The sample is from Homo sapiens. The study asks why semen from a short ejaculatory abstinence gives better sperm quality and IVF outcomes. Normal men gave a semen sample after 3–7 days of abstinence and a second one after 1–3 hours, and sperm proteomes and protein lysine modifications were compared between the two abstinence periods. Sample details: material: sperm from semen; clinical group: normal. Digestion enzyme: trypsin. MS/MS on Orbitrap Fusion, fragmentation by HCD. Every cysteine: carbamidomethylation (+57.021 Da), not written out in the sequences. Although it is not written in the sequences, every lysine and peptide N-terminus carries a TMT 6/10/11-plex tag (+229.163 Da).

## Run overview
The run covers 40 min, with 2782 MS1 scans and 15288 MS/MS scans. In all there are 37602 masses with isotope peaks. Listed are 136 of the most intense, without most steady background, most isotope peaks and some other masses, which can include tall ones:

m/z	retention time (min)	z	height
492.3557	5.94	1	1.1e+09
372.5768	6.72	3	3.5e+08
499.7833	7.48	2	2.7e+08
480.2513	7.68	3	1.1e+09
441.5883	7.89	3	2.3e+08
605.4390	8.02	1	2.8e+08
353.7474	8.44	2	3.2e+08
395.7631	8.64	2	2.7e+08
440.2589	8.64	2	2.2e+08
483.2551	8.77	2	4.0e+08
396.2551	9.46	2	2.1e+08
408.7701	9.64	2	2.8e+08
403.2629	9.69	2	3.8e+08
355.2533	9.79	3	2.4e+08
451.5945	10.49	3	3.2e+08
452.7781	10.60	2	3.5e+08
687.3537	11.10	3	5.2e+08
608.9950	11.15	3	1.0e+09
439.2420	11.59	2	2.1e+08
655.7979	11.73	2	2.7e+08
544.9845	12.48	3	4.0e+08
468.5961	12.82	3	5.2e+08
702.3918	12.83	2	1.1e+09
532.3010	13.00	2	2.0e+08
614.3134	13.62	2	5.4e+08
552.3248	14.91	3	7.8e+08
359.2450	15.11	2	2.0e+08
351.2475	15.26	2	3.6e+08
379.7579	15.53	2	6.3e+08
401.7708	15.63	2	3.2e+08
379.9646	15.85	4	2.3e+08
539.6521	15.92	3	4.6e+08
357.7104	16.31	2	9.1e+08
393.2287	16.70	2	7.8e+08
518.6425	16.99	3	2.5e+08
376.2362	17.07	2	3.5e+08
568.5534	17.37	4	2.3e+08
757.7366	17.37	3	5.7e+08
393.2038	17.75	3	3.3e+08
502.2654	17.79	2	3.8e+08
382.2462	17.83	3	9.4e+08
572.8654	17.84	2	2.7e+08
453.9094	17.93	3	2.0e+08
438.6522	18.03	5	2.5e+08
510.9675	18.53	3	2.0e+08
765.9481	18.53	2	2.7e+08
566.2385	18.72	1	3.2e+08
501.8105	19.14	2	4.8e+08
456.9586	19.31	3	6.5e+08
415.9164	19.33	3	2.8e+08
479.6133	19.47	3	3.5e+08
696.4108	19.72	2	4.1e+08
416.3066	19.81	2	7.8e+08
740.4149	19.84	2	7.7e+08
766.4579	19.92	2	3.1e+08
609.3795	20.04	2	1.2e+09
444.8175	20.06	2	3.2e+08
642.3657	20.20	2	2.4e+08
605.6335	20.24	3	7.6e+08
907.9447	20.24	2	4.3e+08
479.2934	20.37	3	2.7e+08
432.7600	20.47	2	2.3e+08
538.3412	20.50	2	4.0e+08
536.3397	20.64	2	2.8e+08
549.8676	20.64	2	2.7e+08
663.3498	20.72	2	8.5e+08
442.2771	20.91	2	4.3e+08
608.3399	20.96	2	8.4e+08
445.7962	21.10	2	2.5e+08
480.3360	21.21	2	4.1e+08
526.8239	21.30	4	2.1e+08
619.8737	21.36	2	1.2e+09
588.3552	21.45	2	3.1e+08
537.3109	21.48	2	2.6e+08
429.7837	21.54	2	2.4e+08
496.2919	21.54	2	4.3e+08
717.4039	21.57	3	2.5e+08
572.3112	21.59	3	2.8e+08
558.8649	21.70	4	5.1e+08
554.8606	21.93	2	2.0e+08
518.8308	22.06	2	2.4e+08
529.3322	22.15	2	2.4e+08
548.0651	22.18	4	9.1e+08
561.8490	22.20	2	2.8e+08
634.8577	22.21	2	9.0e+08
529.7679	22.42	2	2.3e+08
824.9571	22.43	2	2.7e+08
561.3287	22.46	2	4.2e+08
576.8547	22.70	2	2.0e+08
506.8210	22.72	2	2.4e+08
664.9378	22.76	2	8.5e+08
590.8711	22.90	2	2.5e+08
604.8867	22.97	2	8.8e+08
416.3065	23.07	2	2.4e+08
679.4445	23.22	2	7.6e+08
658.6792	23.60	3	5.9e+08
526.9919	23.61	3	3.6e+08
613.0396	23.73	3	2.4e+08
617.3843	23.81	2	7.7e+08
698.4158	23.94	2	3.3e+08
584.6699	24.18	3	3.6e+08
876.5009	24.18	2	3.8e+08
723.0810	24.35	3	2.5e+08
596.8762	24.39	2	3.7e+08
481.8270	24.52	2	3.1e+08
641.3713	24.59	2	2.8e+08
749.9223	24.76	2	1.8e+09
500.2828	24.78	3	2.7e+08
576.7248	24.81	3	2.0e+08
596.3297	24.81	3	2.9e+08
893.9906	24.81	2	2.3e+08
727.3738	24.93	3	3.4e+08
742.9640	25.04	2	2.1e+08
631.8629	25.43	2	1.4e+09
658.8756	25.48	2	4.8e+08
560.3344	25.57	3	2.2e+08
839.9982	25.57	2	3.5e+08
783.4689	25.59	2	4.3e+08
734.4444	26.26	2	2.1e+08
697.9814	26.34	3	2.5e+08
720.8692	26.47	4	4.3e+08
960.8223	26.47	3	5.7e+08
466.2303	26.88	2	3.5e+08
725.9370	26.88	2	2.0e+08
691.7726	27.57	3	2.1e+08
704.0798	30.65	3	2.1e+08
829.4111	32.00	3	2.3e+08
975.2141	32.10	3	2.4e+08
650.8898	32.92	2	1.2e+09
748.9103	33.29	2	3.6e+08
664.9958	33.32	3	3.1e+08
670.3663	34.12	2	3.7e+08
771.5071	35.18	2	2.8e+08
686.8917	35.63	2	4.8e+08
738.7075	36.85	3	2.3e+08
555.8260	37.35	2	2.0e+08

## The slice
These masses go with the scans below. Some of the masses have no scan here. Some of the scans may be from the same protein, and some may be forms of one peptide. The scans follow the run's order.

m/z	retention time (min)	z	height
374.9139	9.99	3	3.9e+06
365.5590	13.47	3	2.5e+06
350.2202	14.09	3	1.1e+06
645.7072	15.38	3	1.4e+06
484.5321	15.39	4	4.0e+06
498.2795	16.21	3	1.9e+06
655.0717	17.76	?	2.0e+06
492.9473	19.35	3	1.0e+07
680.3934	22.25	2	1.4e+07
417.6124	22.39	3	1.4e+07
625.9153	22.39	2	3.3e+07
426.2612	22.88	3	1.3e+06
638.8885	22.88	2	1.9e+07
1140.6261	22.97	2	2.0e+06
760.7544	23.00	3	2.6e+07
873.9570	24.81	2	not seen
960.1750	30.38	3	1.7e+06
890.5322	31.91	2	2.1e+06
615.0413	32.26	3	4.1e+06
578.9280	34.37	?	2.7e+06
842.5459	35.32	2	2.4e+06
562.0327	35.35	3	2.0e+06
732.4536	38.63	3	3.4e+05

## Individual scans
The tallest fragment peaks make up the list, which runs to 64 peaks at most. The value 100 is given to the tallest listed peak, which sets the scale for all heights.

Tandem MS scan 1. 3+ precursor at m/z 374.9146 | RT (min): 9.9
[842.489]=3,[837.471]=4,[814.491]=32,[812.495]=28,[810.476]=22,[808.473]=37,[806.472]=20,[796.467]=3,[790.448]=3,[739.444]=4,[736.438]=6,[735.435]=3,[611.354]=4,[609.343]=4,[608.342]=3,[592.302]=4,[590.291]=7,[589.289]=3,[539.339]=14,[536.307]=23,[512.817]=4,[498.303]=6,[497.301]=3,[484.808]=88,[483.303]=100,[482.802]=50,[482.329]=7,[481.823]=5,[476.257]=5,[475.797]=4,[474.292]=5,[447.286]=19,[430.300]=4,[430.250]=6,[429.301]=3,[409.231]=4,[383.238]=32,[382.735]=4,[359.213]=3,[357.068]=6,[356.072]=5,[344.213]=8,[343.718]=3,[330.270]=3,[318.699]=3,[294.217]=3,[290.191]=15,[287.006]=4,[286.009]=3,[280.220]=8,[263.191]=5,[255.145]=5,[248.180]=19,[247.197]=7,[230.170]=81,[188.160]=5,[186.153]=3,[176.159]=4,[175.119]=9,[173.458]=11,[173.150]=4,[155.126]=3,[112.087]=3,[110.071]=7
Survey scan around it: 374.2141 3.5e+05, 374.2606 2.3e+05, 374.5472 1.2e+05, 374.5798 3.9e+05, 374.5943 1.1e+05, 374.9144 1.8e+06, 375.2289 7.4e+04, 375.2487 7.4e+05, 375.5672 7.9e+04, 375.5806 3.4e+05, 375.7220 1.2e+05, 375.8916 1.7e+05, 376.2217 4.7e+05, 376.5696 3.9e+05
Interpreted peaks: nothing assigned
Peptide: no confident match

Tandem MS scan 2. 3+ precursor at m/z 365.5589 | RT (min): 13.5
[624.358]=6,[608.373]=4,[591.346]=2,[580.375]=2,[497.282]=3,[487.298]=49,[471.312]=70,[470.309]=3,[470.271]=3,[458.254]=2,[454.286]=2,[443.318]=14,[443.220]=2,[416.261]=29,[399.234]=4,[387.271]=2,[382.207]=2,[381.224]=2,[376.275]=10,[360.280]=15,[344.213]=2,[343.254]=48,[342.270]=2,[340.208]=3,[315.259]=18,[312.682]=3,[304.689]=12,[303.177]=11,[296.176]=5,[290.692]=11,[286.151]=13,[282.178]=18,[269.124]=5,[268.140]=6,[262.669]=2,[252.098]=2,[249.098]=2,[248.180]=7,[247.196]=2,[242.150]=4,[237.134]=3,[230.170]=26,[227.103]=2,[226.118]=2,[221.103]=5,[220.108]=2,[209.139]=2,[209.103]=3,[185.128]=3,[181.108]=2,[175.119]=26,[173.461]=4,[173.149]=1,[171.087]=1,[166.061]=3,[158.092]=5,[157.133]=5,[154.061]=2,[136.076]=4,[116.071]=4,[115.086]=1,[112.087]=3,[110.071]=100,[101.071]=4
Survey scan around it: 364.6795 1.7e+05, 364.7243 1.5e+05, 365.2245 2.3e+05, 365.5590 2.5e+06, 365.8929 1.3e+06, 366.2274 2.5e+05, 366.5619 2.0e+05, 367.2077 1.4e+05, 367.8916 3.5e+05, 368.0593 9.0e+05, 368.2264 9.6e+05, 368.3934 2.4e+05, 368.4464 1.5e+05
Interpreted peaks:
| m/z | ion |
|---|---|
| 175.119 | y(1) +R |
| 303.177 | y(2) +Q |
| 416.261 | y(3) +L |
| 487.298 | y(4) +A |
| 624.358 | y(5) +H |
| 312.682 | y(5)++ |
| 343.254 | b(1) +L |
| 471.312 | b(2) +Q |
| 608.373 | b(3) +H |
| 304.689 | b(3)++ |
| 340.208 | b(4)++ +A |
| 158.092 | y(1)-NH3 |
| 286.151 | y(2)-NH3 |
| 399.234 | y(3)-NH3 |
| 470.271 | y(4)-NH3 |
| 454.286 | b(2)-NH3 |
| 591.346 | b(3)-NH3 |
| 296.176 | b(3)-NH3++ |
| 315.259 | a(1) |
| 443.318 | a(2) |
| 580.375 | a(3) |
| 157.133 | int AL-CO |
| 181.108 | int HA-CO |
| 185.128 | int AL |
| 209.103 | int HA |
| 242.150 | int LQ |
| 101.071 | Q immonium |
| 110.071 | H immonium |
| 112.087 | R-NH3 immonium |
| 230.170 | tag ion |
Peptide: LQHALQR
Estimated probability: 99%
Protein: Tetratricopeptide repeat protein 16 (TTC16, Q8NEE8)

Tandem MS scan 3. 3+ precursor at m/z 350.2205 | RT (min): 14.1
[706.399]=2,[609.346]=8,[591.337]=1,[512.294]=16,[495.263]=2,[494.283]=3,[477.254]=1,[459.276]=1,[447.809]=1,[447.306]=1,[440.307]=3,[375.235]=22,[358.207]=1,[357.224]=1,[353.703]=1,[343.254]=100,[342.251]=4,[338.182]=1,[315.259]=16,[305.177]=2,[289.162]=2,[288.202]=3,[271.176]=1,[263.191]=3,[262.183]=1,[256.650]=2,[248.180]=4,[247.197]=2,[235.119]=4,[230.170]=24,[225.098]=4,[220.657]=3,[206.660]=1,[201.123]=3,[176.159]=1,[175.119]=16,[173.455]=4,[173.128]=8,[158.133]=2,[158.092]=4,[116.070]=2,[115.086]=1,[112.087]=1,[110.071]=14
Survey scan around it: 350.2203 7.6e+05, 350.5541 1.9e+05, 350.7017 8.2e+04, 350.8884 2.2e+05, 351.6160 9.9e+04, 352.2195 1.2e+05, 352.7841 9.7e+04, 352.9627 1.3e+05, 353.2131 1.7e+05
Interpreted peaks:
| m/z | ion |
|---|---|
| 175.119 | y(1) +R |
| 288.202 | y(2) +L |
| 375.235 | y(3) +S |
| 512.294 | y(4) +H |
| 256.650 | y(4)++ |
| 609.346 | y(5) +P |
| 305.177 | y(5)++ |
| 706.399 | y(6) +P |
| 353.703 | y(6)++ |
| 343.254 | b(1) +I |
| 440.307 | b(2) +P |
| 158.092 | y(1)-NH3 |
| 271.176 | y(2)-NH3 |
| 357.224 | y(3)-H2O |
| 358.207 | y(3)-NH3 |
| 494.283 | y(4)-H2O |
| 495.263 | y(4)-NH3 |
| 591.337 | y(5)-H2O |
| 315.259 | a(1) |
| 173.128 | int SL-CO |
| 201.123 | int SL |
| 225.098 | int HS |
| 235.119 | int PH |
| 338.182 | int HSL |
| 110.071 | H immonium |
| 112.087 | R-NH3 immonium |
| 230.170 | tag ion |
Peptide: IPPHSLR
Estimated probability: 99%
Protein: Phosphatidylinositol 4-kinase alpha (PI4KA, P42356)

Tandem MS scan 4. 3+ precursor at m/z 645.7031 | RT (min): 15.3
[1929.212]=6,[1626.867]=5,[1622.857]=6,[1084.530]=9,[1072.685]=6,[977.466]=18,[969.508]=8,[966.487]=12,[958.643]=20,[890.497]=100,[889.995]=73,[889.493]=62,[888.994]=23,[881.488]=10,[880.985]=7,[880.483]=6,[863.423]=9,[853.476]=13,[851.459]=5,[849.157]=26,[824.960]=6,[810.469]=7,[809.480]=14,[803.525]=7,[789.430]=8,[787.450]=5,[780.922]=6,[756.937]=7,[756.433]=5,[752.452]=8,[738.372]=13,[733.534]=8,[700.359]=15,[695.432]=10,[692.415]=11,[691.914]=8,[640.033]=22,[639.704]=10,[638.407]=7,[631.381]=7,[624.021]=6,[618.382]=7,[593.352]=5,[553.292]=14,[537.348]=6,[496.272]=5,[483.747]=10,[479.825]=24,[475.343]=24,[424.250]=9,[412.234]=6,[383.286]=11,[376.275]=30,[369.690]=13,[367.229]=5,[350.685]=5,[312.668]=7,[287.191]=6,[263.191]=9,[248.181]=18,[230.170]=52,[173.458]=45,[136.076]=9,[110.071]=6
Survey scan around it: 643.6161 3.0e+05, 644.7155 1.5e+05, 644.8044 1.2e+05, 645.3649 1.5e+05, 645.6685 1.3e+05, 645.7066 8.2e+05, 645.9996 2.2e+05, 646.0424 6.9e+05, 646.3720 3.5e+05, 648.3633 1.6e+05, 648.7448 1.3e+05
Interpreted peaks:
| m/z | ion |
|---|---|
| 376.275 | y(1) +K |
| 733.534 | y(2) +K |
| 958.643 | y(4) +PQ |
| 479.825 | y(4)++ |
| 1072.685 | y(5) +N |
| 618.382 | y(6)++ +Y |
| 691.914 | y(7)++ +F |
| 756.433 | y(8)++ +E |
| 824.960 | y(9)++ +H |
| 287.191 | b(1) +G |
| 424.250 | b(2) +H |
| 553.292 | b(3) +E |
| 700.359 | b(4) +F |
| 350.685 | b(4)++ |
| 863.423 | b(5) +Y |
| 977.466 | b(6) +N |
| 639.704 | p-H2O+++ |
| 640.033 | p-NH3+++ |
| 110.071 | H immonium |
| 136.076 | Y immonium |
| 230.170 | tag ion |
| 692.415 | y(7)++ isotope |
| 756.937 | y(8)++ isotope |
Peptide: GHEFYNPQKK
Estimated probability: 90%
Protein: mRNA export factor RAE1 (RAE1, P78406)

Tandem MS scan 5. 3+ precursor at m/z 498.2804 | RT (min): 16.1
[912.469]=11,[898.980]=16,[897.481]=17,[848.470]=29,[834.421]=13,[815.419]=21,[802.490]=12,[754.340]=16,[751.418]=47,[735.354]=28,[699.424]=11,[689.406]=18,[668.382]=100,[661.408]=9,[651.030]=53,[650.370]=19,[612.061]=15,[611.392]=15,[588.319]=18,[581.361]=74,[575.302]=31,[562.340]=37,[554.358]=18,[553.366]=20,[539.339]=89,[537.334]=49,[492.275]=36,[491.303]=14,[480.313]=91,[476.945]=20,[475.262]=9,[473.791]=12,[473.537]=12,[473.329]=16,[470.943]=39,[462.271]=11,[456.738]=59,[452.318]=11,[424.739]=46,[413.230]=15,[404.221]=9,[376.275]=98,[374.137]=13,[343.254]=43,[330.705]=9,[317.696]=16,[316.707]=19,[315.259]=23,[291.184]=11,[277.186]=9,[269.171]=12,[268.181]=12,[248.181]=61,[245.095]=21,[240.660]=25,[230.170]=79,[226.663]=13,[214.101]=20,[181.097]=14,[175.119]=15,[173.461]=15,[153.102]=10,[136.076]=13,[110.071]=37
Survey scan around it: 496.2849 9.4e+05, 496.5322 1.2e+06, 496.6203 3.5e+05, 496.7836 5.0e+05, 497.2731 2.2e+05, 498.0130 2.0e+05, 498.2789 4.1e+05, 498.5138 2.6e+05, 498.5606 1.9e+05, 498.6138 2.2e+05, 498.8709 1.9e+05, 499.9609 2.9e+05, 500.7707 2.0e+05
Interpreted peaks:
| m/z | ion |
|---|---|
| 376.275 | y(1) +K |
| 539.339 | y(2) +Y |
| 668.382 | y(3) +E |
| 815.419 | y(4) +M[Oxidation] |
| 912.469 | y(5) +P |
| 456.738 | y(5)++ |
| 343.254 | b(1) +I |
| 480.313 | b(2) +H |
| 240.660 | b(2)++ |
| 581.361 | b(3) +T |
| 291.184 | b(3)++ |
| 413.230 | b(5)++ +PM[Oxidation] |
| 650.370 | y(3)-H2O |
| 751.418 | y(4)-CH4SO |
| 848.470 | y(5)-CH4SO |
| 424.739 | y(5)-CH4SO++ |
| 330.705 | b(4)-H2O++ |
| 404.221 | b(5)-H2O++ |
| 315.259 | a(1) |
| 452.318 | a(2) |
| 553.366 | a(3) |
| 476.945 | p-CH4SO+++ |
| 492.275 | p-H2O+++ |
| 245.095 | int PM[Oxidation] |
| 374.137 | int PM[Oxidation]E |
| 110.071 | H immonium |
| 136.076 | Y immonium |
| 230.170 | tag ion |
Peptide: IHTPM[Oxidation]EYK
Estimated probability: 99%
Protein: Isocitrate dehydrogenase [NAD] subunit beta, mitochondrial (IDH3B, O43837)

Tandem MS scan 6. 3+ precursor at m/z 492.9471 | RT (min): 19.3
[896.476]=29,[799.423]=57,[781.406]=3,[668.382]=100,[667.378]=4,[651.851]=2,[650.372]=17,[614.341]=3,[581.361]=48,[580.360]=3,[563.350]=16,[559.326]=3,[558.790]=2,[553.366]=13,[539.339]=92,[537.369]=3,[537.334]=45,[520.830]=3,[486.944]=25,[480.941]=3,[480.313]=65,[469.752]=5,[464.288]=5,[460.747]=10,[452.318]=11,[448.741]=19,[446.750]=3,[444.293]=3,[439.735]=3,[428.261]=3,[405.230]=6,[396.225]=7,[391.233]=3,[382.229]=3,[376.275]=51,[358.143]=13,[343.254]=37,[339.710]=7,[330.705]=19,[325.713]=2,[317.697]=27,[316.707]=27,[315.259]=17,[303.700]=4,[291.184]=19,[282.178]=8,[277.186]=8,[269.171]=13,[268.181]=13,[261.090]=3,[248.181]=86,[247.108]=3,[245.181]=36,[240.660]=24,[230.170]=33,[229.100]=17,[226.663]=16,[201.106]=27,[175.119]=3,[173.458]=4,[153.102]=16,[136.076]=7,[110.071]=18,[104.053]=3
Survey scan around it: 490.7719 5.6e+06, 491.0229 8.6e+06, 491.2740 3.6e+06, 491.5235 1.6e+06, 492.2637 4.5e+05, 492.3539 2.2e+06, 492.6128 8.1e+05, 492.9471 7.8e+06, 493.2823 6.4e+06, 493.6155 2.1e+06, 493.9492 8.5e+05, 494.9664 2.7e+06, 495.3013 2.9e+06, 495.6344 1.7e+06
Relative to scan 5, this peptide measures about 16.00 Da lighter. Shared peaks include that scan's b(1), b(2), b(2)++, b(3), b(3)++, y(1), y(2) and y(3). Shifted by that mass, divided by the ion's charge: scan 5's b(5)++ to 405.230, y(4) to 799.423, y(5) to 896.476, y(5)++ to 448.741.
Interpreted peaks:
| m/z | ion |
|---|---|
| 376.275 | y(1) +K |
| 539.339 | y(2) +Y |
| 668.382 | y(3) +E |
| 799.423 | y(4) +M |
| 896.476 | y(5) +P |
| 448.741 | y(5)++ |
| 343.254 | b(1) +I |
| 480.313 | b(2) +H |
| 240.660 | b(2)++ |
| 581.361 | b(3) +T |
| 291.184 | b(3)++ |
| 339.710 | b(4)++ +P |
| 405.230 | b(5)++ +M |
| 469.752 | b(6)++ +E |
| 650.372 | y(3)-H2O |
| 781.406 | y(4)-H2O |
| 439.735 | y(5)-H2O++ |
| 558.790 | y(7)-H2O++ |
| 563.350 | b(3)-H2O |
| 282.178 | b(3)-H2O++ |
| 330.705 | b(4)-H2O++ |
| 396.225 | b(5)-H2O++ |
| 460.747 | b(6)-H2O++ |
| 315.259 | a(1) |
| 452.318 | a(2) |
| 553.366 | a(3) |
| 486.944 | p-H2O+++ |
| 201.106 | int PM-CO |
| 229.100 | int PM |
| 261.090 | int ME |
| 358.143 | int PME |
| 104.053 | M immonium |
| 110.071 | H immonium |
| 136.076 | Y immonium |
| 230.170 | tag ion |
Peptide: IHTPMEYK
Estimated probability: 99%
Protein: Isocitrate dehydrogenase [NAD] subunit beta, mitochondrial (IDH3B, O43837)

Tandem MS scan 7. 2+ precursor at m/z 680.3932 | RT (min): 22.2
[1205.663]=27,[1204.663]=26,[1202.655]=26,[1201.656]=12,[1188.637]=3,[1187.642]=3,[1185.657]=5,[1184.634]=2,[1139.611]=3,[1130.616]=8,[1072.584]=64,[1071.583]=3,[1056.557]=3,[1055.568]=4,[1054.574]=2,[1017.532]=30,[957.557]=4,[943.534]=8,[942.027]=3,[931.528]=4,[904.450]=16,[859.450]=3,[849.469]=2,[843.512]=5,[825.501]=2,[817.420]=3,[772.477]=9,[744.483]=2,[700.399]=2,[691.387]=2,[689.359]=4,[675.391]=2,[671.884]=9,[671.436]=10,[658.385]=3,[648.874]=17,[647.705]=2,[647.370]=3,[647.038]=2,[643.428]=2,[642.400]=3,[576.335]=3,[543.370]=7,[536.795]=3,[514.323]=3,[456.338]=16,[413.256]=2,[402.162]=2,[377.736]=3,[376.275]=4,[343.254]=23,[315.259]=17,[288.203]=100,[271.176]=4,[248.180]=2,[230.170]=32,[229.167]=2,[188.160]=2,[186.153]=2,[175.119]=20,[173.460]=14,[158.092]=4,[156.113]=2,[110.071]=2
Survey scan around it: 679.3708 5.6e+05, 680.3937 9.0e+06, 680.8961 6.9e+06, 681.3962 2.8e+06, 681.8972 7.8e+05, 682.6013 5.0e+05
Interpreted peaks:
| m/z | ion |
|---|---|
| 175.119 | y(1) +R |
| 288.203 | y(2) +L |
| 689.359 | y(6) |
| 817.420 | y(7) +Q |
| 904.450 | y(8) +S |
| 1017.532 | y(9) +L |
| 343.254 | b(1) +I |
| 456.338 | b(2) +L |
| 543.370 | b(3) +S |
| 772.477 | b(5) +QT |
| 843.512 | b(6) +A |
| 957.557 | b(7) +N |
| 1072.584 | b(8) +D |
| 1185.657 | b(9) +L |
| 158.092 | y(1)-NH3 |
| 271.176 | y(2)-NH3 |
| 825.501 | b(6)-H2O |
| 1054.574 | b(8)-H2O |
| 315.259 | a(1) |
| 744.483 | a(5) |
| 671.884 | p-NH3++ |
| 402.162 | int TAND |
| 230.170 | tag ion |
Peptide: ILSQTANDLR
Estimated probability: 99%
Protein: Tektin-1 (TEKT1, Q969V4)

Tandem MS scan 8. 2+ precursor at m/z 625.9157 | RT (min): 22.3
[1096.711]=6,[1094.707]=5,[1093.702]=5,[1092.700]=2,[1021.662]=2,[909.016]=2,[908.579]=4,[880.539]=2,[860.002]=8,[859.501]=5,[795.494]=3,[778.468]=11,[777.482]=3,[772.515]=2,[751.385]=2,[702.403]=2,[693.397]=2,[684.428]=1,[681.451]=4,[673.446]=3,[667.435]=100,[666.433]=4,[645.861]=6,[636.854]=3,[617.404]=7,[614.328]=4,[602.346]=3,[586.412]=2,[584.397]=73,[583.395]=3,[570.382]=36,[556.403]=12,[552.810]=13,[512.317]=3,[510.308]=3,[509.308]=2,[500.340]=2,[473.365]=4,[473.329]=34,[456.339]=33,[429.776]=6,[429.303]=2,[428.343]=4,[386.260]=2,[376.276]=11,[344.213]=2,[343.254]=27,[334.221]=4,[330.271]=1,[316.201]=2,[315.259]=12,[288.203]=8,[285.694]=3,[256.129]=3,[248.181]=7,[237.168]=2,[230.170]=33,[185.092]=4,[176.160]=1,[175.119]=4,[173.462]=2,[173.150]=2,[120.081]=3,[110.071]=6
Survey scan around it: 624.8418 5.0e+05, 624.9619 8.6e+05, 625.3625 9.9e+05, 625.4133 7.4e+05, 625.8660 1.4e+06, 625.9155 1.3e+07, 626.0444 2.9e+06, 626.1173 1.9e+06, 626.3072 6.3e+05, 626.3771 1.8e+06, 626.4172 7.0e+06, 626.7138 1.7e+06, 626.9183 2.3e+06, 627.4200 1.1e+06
Interpreted peaks:
| m/z | ion |
|---|---|
| 376.276 | y(1) +K |
| 473.329 | y(2) +P |
| 570.382 | y(3) +P |
| 667.435 | y(4) +P |
| 334.221 | y(4)++ |
| 795.494 | y(5) +Q |
| 908.579 | y(6) +L |
| 343.254 | b(1) +L |
| 456.339 | b(2) +L |
| 584.397 | b(3) +Q |
| 681.451 | b(4) +P |
| 778.468 | y(5)-NH3 |
| 315.259 | a(1) |
| 428.343 | a(2) |
| 556.403 | a(3) |
| 617.404 | p-NH3++ |
| 230.170 | tag ion |
Peptide: LLQPPPK
Estimated probability: 99%
Protein: Tektin-1 (TEKT1, Q969V4)

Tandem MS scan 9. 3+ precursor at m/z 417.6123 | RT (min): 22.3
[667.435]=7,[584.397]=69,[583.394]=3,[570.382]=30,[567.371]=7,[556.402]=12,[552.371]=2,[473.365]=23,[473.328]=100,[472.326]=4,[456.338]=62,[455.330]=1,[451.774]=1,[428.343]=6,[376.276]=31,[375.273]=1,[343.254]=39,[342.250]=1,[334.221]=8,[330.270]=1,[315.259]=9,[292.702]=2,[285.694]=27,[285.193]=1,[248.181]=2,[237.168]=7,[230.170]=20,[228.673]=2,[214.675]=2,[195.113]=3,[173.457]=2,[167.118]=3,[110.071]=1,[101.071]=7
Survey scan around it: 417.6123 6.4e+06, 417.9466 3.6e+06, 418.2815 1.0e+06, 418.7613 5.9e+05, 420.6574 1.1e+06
Same neutral mass as scan 8, at another charge and at about the same time. Shared peaks include scan 8's b(1), b(2), b(3), y(1), y(2), y(3), y(4) and y(4)++.
Interpreted peaks:
| m/z | ion |
|---|---|
| 376.276 | y(1) +K |
| 473.328 | y(2) +P |
| 237.168 | y(2)++ |
| 570.382 | y(3) +P |
| 285.694 | y(3)++ |
| 667.435 | y(4) +P |
| 334.221 | y(4)++ |
| 343.254 | b(1) +L |
| 456.338 | b(2) +L |
| 584.397 | b(3) +Q |
| 552.371 | y(3)-H2O |
| 567.371 | b(3)-NH3 |
| 315.259 | a(1) |
| 428.343 | a(2) |
| 556.402 | a(3) |
| 167.118 | int PP-CO |
| 195.113 | int PP |
| 101.071 | Q immonium |
| 230.170 | tag ion |
Peptide: LLQPPPK
Estimated probability: 99%
Protein: Tektin-1 (TEKT1, Q969V4)

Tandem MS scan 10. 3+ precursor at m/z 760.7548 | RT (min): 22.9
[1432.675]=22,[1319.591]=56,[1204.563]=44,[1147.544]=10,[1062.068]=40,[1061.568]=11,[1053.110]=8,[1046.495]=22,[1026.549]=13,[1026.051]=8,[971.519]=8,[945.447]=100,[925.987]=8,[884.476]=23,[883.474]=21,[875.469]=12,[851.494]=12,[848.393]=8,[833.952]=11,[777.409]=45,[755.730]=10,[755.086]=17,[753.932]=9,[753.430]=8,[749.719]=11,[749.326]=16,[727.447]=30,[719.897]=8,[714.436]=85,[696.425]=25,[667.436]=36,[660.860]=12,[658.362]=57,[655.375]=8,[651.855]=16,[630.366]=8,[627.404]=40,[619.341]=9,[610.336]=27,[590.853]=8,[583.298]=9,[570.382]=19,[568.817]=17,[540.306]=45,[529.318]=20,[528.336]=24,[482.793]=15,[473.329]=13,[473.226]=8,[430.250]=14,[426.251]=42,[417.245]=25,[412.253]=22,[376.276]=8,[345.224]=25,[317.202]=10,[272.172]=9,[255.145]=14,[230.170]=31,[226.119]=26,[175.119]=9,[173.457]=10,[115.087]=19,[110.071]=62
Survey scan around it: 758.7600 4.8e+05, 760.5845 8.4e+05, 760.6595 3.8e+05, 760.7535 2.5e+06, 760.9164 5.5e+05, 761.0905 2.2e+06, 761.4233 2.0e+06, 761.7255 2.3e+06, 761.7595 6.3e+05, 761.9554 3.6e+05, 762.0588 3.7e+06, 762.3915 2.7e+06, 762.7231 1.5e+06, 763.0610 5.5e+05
Interpreted peaks:
| m/z | ion |
|---|---|
| 175.119 | y(1) +R |
| 272.172 | y(2) +P |
| 727.447 | y(6) |
| 971.519 | y(8) +ED |
| 875.469 | y(12)++ |
| 925.987 | y(13)++ +T |
| 317.202 | b(1) +S |
| 590.853 | b(6)++ |
| 655.375 | b(7)++ +E |
| 719.897 | b(8)++ +E |
| 777.409 | b(9)++ +D |
| 833.952 | b(10)++ +L |
| 884.476 | b(11)++ +T |
| 255.145 | y(2)-NH3 |
| 755.086 | p-NH3+++ |
| 230.170 | tag ion |
Peptide: SITYKEEEDLTLQPR
Estimated probability: 99%
Protein: Ornithine decarboxylase antizyme 3 (OAZ3, Q9UMX2)
Apparently also in the isolation window: NALVSHLDGTTPVCEDIGR, 3+, precursor 761.73. Ions: y(3) 345.224, b(3) 528.336, b(4) 627.404, b(5) 714.436, y(6) 749.326, y(7) 848.393, b(6) 851.494, y(8) 945.447, y(9) 1046.495, y(10) 1147.544, y(11) 1204.563, y(12) 1319.591, y(13) 1432.675

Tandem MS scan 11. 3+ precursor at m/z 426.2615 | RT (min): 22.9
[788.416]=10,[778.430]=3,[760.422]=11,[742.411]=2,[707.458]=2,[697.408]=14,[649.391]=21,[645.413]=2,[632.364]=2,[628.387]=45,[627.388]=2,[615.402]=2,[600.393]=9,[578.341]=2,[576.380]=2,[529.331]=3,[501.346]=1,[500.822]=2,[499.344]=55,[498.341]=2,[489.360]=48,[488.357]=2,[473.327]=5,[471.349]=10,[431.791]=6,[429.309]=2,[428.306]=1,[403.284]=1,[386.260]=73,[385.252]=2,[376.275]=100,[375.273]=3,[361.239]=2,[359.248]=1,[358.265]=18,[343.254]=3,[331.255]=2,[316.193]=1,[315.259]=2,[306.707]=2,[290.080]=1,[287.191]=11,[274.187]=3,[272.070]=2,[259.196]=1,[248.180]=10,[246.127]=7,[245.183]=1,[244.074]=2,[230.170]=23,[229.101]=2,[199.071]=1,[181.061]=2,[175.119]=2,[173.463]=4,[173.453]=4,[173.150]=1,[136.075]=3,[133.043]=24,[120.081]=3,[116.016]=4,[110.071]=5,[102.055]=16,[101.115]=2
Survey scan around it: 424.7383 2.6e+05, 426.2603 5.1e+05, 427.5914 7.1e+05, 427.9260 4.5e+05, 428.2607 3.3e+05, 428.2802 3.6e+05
Interpreted peaks:
| m/z | ion |
|---|---|
| 376.275 | y(1) +K |
| 489.360 | y(2) +L |
| 245.183 | y(2)++ |
| 649.391 | y(3) +C |
| 778.430 | y(4) +E |
| 287.191 | b(1) +G |
| 386.260 | b(2) +V |
| 499.344 | b(3) +I |
| 628.387 | b(4) +E |
| 788.416 | b(5) +C |
| 359.248 | y(1)-NH3 |
| 632.364 | y(3)-NH3 |
| 760.422 | y(4)-H2O |
| 259.196 | a(1) |
| 358.265 | a(2) |
| 471.349 | a(3) |
| 600.393 | a(4) |
| 272.070 | int EC-H2O |
| 290.080 | int EC |
| 102.055 | E immonium |
| 133.043 | C(cam) immonium |
| 230.170 | tag ion |
Peptide: GVIECLK
Estimated probability: 99%
Protein: Isocitrate dehydrogenase [NAD] subunit beta, mitochondrial (IDH3B, O43837)

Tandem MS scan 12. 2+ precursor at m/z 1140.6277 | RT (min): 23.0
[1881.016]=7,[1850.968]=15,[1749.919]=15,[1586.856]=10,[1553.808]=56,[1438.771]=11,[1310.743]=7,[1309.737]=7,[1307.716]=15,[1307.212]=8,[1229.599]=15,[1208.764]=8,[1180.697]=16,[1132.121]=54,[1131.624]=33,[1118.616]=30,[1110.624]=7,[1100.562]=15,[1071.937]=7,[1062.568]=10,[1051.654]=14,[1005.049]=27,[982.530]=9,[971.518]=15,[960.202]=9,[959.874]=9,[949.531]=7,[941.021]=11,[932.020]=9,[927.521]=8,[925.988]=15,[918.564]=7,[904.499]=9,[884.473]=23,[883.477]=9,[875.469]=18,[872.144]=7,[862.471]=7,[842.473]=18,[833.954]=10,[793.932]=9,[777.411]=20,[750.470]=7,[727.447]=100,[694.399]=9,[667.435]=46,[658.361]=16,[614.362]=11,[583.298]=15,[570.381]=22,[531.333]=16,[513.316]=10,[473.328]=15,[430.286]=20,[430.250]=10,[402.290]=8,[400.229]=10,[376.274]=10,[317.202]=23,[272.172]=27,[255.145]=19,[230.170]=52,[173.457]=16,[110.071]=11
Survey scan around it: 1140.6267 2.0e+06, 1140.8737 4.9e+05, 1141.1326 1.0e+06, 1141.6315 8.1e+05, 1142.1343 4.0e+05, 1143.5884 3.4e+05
Same neutral mass as scan 10, at another charge and at about the same time. Shared peaks include that scan's b(9)++, b(10)++, b(11)++, y(2), y(6), y(8), y(12)++ and y(13)++.
Interpreted peaks:
| m/z | ion |
|---|---|
| 272.172 | y(2) +PR |
| 400.229 | y(3) +Q |
| 513.316 | y(4) +L |
| 614.362 | y(5) +T |
| 727.447 | y(6) +L |
| 842.473 | y(7) +D |
| 971.518 | y(8) +E |
| 1100.562 | y(9) +E |
| 1229.599 | y(10) +E |
| 1586.856 | y(11) +K |
| 793.932 | y(11)++ |
| 1749.919 | y(12) +Y |
| 875.469 | y(12)++ |
| 1850.968 | y(13) +T |
| 925.988 | y(13)++ |
| 982.530 | y(14)++ +I |
| 317.202 | b(1) +S |
| 430.286 | b(2) +I |
| 531.333 | b(3) +T |
| 694.399 | b(4) +Y |
| 1051.654 | b(5) +K |
| 1180.697 | b(6) +E |
| 1309.737 | b(7) +E |
| 1438.771 | b(8) +E |
| 1553.808 | b(9) +D |
| 777.411 | b(9)++ |
| 833.954 | b(10)++ +L |
| 884.473 | b(11)++ +T |
| 1881.016 | b(12) +L |
| 941.021 | b(12)++ |
| 1005.049 | b(13)++ +Q |
| 255.145 | y(2)-NH3 |
| 402.290 | a(2) |
| 1131.624 | p-H2O++ |
| 1132.121 | p-NH3++ |
| 230.170 | tag ion |
| 1310.743 | b(7) isotope |
Peptide: SITYKEEEDLTLQPR
Estimated probability: 99%
Protein: Ornithine decarboxylase antizyme 3 (OAZ3, Q9UMX2)

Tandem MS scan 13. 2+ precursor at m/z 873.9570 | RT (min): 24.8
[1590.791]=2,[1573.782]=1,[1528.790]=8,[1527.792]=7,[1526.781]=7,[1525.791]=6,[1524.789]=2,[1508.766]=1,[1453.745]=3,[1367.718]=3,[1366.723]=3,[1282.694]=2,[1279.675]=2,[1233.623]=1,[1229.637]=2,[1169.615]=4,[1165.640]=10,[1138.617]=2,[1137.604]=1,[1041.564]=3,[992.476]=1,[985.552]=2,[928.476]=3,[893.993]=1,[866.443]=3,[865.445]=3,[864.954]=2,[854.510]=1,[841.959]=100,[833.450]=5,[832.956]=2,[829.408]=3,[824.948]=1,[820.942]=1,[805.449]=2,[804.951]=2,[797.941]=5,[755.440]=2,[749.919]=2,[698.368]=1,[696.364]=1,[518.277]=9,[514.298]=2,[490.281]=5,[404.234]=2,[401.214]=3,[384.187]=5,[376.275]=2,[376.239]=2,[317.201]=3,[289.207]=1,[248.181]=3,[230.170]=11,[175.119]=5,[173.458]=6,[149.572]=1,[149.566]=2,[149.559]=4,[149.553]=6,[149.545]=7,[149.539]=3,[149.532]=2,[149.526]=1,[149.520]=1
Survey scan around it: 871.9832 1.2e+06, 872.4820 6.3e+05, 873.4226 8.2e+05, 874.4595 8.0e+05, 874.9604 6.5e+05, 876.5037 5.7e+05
Interpreted peaks:
| m/z | ion |
|---|---|
| 175.119 | y(1) +R |
| 401.214 | y(3) +PE |
| 514.298 | y(4) +L |
| 755.440 | y(6) +LQ |
| 854.510 | y(7) +V |
| 985.552 | y(8) +M |
| 1229.637 | y(10) +PM[Oxidation] |
| 317.201 | b(1) +S |
| 404.234 | b(2) +S |
| 518.277 | b(3) +N |
| 992.476 | b(7) |
| 1233.623 | b(9) +LQ |
| 384.187 | y(3)-NH3 |
| 1165.640 | y(10)-CH4SO |
| 1279.675 | y(11)-CH4SO |
| 698.368 | b(5)-CH4SO |
| 829.408 | b(6)-CH4SO |
| 928.476 | b(7)-CH4SO |
| 1041.564 | b(8)-CH4SO |
| 1169.615 | b(9)-CH4SO |
| 1282.694 | b(10)-CH4SO |
| 289.207 | a(1) |
| 376.239 | a(2) |
| 490.281 | a(3) |
| 841.959 | p-CH4SO++ |
| 864.954 | p-H2O++ |
| 865.445 | p-NH3++ |
| 230.170 | tag ion |
Peptide: SSNPM[Oxidation]MVLQLPER
Estimated probability: 95%
Protein: mRNA export factor RAE1 (RAE1, P78406)

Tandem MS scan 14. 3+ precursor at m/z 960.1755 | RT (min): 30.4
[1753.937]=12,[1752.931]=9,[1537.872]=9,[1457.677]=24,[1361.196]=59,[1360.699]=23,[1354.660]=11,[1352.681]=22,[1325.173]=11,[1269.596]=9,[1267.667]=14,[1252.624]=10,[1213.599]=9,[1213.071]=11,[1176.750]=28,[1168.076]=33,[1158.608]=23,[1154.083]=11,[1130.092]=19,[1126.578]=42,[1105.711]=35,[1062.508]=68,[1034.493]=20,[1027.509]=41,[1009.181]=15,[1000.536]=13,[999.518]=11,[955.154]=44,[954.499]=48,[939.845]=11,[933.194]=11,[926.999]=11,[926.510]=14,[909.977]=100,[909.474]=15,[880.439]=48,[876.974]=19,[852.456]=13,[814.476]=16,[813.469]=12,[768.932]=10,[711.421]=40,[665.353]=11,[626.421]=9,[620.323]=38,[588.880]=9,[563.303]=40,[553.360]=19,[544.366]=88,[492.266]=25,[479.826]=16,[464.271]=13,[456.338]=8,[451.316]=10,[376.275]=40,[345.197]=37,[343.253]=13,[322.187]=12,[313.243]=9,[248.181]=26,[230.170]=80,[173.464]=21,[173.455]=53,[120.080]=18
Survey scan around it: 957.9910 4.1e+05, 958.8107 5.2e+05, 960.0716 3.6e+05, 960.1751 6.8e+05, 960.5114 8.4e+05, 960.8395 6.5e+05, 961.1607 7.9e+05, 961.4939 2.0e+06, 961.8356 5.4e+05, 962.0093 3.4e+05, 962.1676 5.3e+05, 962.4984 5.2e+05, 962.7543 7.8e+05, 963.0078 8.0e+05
Interpreted peaks:
| m/z | ion |
|---|---|
| 376.275 | y(1) +K |
| 544.366 | y(3) +PA |
| 451.316 | y(4)++ +K |
| 479.826 | y(5)++ +G |
| 1105.711 | y(6) +F |
| 553.360 | y(6)++ |
| 1176.750 | y(7) +A |
| 588.880 | y(7)++ |
| 711.421 | y(9)++ +NM |
| 768.932 | y(10)++ +D |
| 1752.931 | y(12) +SE |
| 876.974 | y(12)++ |
| 926.510 | y(13)++ +V |
| 1130.092 | y(16)++ +PYF |
| 1158.608 | y(17)++ +G |
| 1267.667 | y(19)++ +FA |
| 345.197 | b(1) +D |
| 492.266 | b(2) +F |
| 563.303 | b(3) +A |
| 620.323 | b(4) +G |
| 880.439 | b(6) +PY |
| 1027.509 | b(7) +F |
| 1126.578 | b(8) +V |
| 1213.599 | b(9) +S |
| 1457.677 | b(11) +ED |
| 1168.076 | b(17)++ |
| 464.271 | a(2) |
| 999.518 | a(7) |
| 954.499 | p-NH3+++ |
| 120.080 | F immonium |
| 230.170 | tag ion |
| 1753.937 | y(12) isotope |
Peptide: DFAGPYFVSEDNMAFGKPAK
Estimated probability: 99%
Protein: Transmembrane protein 222 (TMEM222, Q9H0R3)

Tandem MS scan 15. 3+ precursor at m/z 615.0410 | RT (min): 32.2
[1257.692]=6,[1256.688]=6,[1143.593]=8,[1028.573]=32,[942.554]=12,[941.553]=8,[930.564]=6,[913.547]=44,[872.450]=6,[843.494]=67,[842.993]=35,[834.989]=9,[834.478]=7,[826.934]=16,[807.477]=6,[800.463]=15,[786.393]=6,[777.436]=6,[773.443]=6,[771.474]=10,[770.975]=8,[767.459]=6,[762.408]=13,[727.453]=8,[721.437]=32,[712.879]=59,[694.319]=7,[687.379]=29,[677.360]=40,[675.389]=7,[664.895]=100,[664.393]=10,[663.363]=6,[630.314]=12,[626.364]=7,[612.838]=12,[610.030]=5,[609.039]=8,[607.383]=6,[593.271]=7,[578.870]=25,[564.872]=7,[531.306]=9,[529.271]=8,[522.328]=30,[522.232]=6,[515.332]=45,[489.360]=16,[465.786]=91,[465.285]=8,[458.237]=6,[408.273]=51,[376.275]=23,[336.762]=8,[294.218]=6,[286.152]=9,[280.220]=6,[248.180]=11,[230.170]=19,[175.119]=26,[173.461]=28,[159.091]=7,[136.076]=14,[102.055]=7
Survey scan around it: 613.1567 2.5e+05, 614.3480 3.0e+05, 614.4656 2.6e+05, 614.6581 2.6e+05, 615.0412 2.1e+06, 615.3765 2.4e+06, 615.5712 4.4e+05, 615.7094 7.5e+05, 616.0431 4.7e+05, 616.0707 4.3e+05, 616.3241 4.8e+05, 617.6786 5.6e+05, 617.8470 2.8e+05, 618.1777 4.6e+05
Interpreted peaks:
| m/z | ion |
|---|---|
| 175.119 | y(1) +R |
| 515.332 | y(4) +LVQ |
| 687.379 | y(6) +GD |
| 800.463 | y(7) +I |
| 913.547 | y(8) +L |
| 1028.573 | y(9) +D |
| 1143.593 | y(10) +D |
| 1256.688 | y(11) +I |
| 294.218 | b(1)++ +K |
| 408.273 | b(3)++ +ID |
| 930.564 | b(4) +D |
| 465.786 | b(4)++ |
| 522.328 | b(5)++ +L |
| 578.870 | b(6)++ +I |
| 607.383 | b(7)++ +G |
| 664.895 | b(8)++ +D |
| 721.437 | b(9)++ +L |
| 770.975 | b(10)++ +V |
| 286.152 | y(2)-NH3 |
| 609.039 | p-H2O+++ |
| 230.170 | tag ion |
| 771.474 | b(10)++ isotope |
| 1257.692 | y(11) isotope |
Peptide: KIDDLIGDLVQR
Estimated probability: 99%
Protein: Bis(5'-adenosyl)-triphosphatase ENPP4 (ENPP4, Q9Y6X5)
Apparently also in the isolation window: VGILDVDLCGPSIPR, 3+, precursor 614.01. Ions: y(6) 626.364, b(5) 727.453, y(7) 786.393, b(7) 941.553

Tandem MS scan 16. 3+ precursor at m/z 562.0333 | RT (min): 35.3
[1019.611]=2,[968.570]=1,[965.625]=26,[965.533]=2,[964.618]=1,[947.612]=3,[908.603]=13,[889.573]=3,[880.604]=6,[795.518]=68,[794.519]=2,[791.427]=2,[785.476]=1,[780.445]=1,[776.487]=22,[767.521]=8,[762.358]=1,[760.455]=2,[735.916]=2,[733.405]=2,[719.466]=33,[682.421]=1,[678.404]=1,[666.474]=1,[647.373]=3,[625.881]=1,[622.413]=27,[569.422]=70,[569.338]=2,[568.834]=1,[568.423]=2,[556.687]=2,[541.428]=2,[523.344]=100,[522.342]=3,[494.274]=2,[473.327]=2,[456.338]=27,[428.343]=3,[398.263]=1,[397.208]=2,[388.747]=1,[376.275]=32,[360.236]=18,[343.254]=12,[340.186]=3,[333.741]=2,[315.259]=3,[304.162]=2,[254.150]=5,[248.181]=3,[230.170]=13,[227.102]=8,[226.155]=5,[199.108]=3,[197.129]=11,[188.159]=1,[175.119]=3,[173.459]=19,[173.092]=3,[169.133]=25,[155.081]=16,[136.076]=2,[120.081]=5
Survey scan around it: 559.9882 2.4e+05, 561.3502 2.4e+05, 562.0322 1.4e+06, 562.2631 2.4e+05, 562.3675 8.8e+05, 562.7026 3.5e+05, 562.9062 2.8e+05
Interpreted peaks:
| m/z | ion |
|---|---|
| 376.275 | y(1) +K |
| 523.344 | y(2) +F |
| 622.413 | y(3) +V |
| 719.466 | y(4) +P |
| 360.236 | y(4)++ |
| 776.487 | y(5) +G |
| 388.747 | y(5)++ |
| 889.573 | y(6) +L |
| 343.254 | b(1) +L |
| 456.338 | b(2) +I |
| 569.422 | b(3) +L |
| 666.474 | b(4) +P |
| 795.518 | b(5) +E |
| 908.603 | b(6) +L |
| 965.625 | b(7) +G |
| 947.612 | b(7)-H2O |
| 315.259 | a(1) |
| 428.343 | a(2) |
| 541.428 | a(3) |
| 767.521 | a(5) |
| 880.604 | a(6) |
| 155.081 | int GP |
| 169.133 | int PV-CO |
| 197.129 | int PV |
| 199.108 | int PE-CO |
| 227.102 | int PE |
| 254.150 | int GPV |
| 340.186 | int LPE |
| 397.208 | int PELG |
| 120.081 | F immonium |
| 230.170 | tag ion |
Peptide: LILPELGPVFK
Estimated probability: 99%
Protein: SCY1-like protein 2 (SCYL2, Q6P3W7)

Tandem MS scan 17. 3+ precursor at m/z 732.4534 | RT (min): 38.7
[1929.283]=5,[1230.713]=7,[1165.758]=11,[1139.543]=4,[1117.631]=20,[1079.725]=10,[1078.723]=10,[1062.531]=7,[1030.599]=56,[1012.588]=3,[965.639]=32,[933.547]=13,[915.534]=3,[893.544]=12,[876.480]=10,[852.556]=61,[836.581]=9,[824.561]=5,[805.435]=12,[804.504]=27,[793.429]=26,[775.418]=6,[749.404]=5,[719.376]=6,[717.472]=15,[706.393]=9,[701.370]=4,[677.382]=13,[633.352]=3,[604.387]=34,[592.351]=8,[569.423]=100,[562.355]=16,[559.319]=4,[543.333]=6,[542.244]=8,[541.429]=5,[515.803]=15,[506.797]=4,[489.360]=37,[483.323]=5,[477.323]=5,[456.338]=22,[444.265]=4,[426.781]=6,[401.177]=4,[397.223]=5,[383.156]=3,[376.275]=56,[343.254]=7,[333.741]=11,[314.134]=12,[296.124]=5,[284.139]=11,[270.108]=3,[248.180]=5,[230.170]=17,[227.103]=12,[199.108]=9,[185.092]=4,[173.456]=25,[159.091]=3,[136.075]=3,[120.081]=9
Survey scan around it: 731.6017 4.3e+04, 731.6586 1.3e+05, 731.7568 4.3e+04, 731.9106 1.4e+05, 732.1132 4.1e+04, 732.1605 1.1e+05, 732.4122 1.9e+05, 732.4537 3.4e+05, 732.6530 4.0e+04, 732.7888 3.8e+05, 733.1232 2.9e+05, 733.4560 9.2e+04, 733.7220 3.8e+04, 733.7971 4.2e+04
Interpreted peaks:
| m/z | ion |
|---|---|
| 376.275 | y(1) +K |
| 489.360 | y(2) +I |
| 604.387 | y(3) +D |
| 717.472 | y(4) +L |
| 804.504 | y(5) +S |
| 933.547 | y(6) +E |
| 1030.599 | y(7) +P |
| 515.803 | y(7)++ |
| 1117.631 | y(8) +S |
| 559.319 | y(8)++ |
| 1230.713 | y(9) +L |
| 343.254 | b(1) +I |
| 456.338 | b(2) +L |
| 569.423 | b(3) +I |
| 852.556 | b(5) +PW |
| 965.639 | b(6) +L |
| 1078.723 | b(7) +L |
| 1165.758 | b(8) +S |
| 915.534 | y(6)-H2O |
| 1012.588 | y(7)-H2O |
| 506.797 | y(7)-H2O++ |
| 541.429 | a(3) |
| 824.561 | a(5) |
| 185.092 | int SP |
| 199.108 | int PE-CO |
| 227.103 | int PE |
| 284.139 | int PW |
| 296.124 | int SPE-H2O |
| 314.134 | int SPE |
| 397.223 | int IPW |
| 542.244 | int PESLD |
| 159.091 | W immonium |
| 230.170 | tag ion |
| 1079.725 | b(7) isotope |
Peptide: ILIPWLLSPESLDIK
Estimated probability: 99%
Protein: Atlastin-1 (ATL1, Q8WXF7)

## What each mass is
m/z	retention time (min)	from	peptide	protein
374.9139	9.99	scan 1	unassigned	-
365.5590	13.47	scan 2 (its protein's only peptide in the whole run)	LQHALQR	TTC16 (rests on one peptide)
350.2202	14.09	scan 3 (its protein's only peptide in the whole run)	IPPHSLR	PI4KA (rests on one peptide)
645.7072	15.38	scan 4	GHEFYNPQKK	RAE1
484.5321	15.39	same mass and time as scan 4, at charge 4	GHEFYNPQKK	RAE1
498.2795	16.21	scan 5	IHTPM[Oxidation]EYK	IDH3B
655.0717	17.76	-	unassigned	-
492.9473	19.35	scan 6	IHTPMEYK	IDH3B
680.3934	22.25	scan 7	ILSQTANDLR	TEKT1
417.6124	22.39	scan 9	LLQPPPK	TEKT1
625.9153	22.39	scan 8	LLQPPPK	TEKT1
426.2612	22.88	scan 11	GVIECLK	IDH3B
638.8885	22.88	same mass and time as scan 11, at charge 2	GVIECLK	IDH3B
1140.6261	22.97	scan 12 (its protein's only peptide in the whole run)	SITYKEEEDLTLQPR	OAZ3 (rests on one peptide)
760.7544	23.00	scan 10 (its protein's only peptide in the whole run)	SITYKEEEDLTLQPR	OAZ3 (rests on one peptide)
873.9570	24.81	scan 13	SSNPM[Oxidation]MVLQLPER	RAE1
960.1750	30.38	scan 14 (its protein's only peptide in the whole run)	DFAGPYFVSEDNMAFGKPAK	TMEM222 (rests on one peptide)
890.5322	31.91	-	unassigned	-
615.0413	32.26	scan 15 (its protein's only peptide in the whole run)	KIDDLIGDLVQR	ENPP4 (rests on one peptide)
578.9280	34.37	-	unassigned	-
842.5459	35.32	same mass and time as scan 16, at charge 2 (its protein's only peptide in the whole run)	LILPELGPVFK	SCYL2 (rests on one peptide)
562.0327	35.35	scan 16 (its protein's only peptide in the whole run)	LILPELGPVFK	SCYL2 (rests on one peptide)
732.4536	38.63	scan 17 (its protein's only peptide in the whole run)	ILIPWLLSPESLDIK	ATL1 (rests on one peptide)

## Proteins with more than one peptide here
- Scans 4 and 13: 2 peptides of mRNA export factor RAE1 (RAE1, P78406). These scans cover residues 160-172 and 341-350 of its 368 residues.
- Scans 5, 6 and 11: 2 peptides of Isocitrate dehydrogenase [NAD] subunit beta, mitochondrial (IDH3B, O43837). These scans cover residues 115-122 and 181-187 of its 385 residues.
- Scans 7, 8 and 9: 2 peptides of Tektin-1 (TEKT1, Q969V4). These scans cover residues 4-10 and 245-254 of its 418 residues.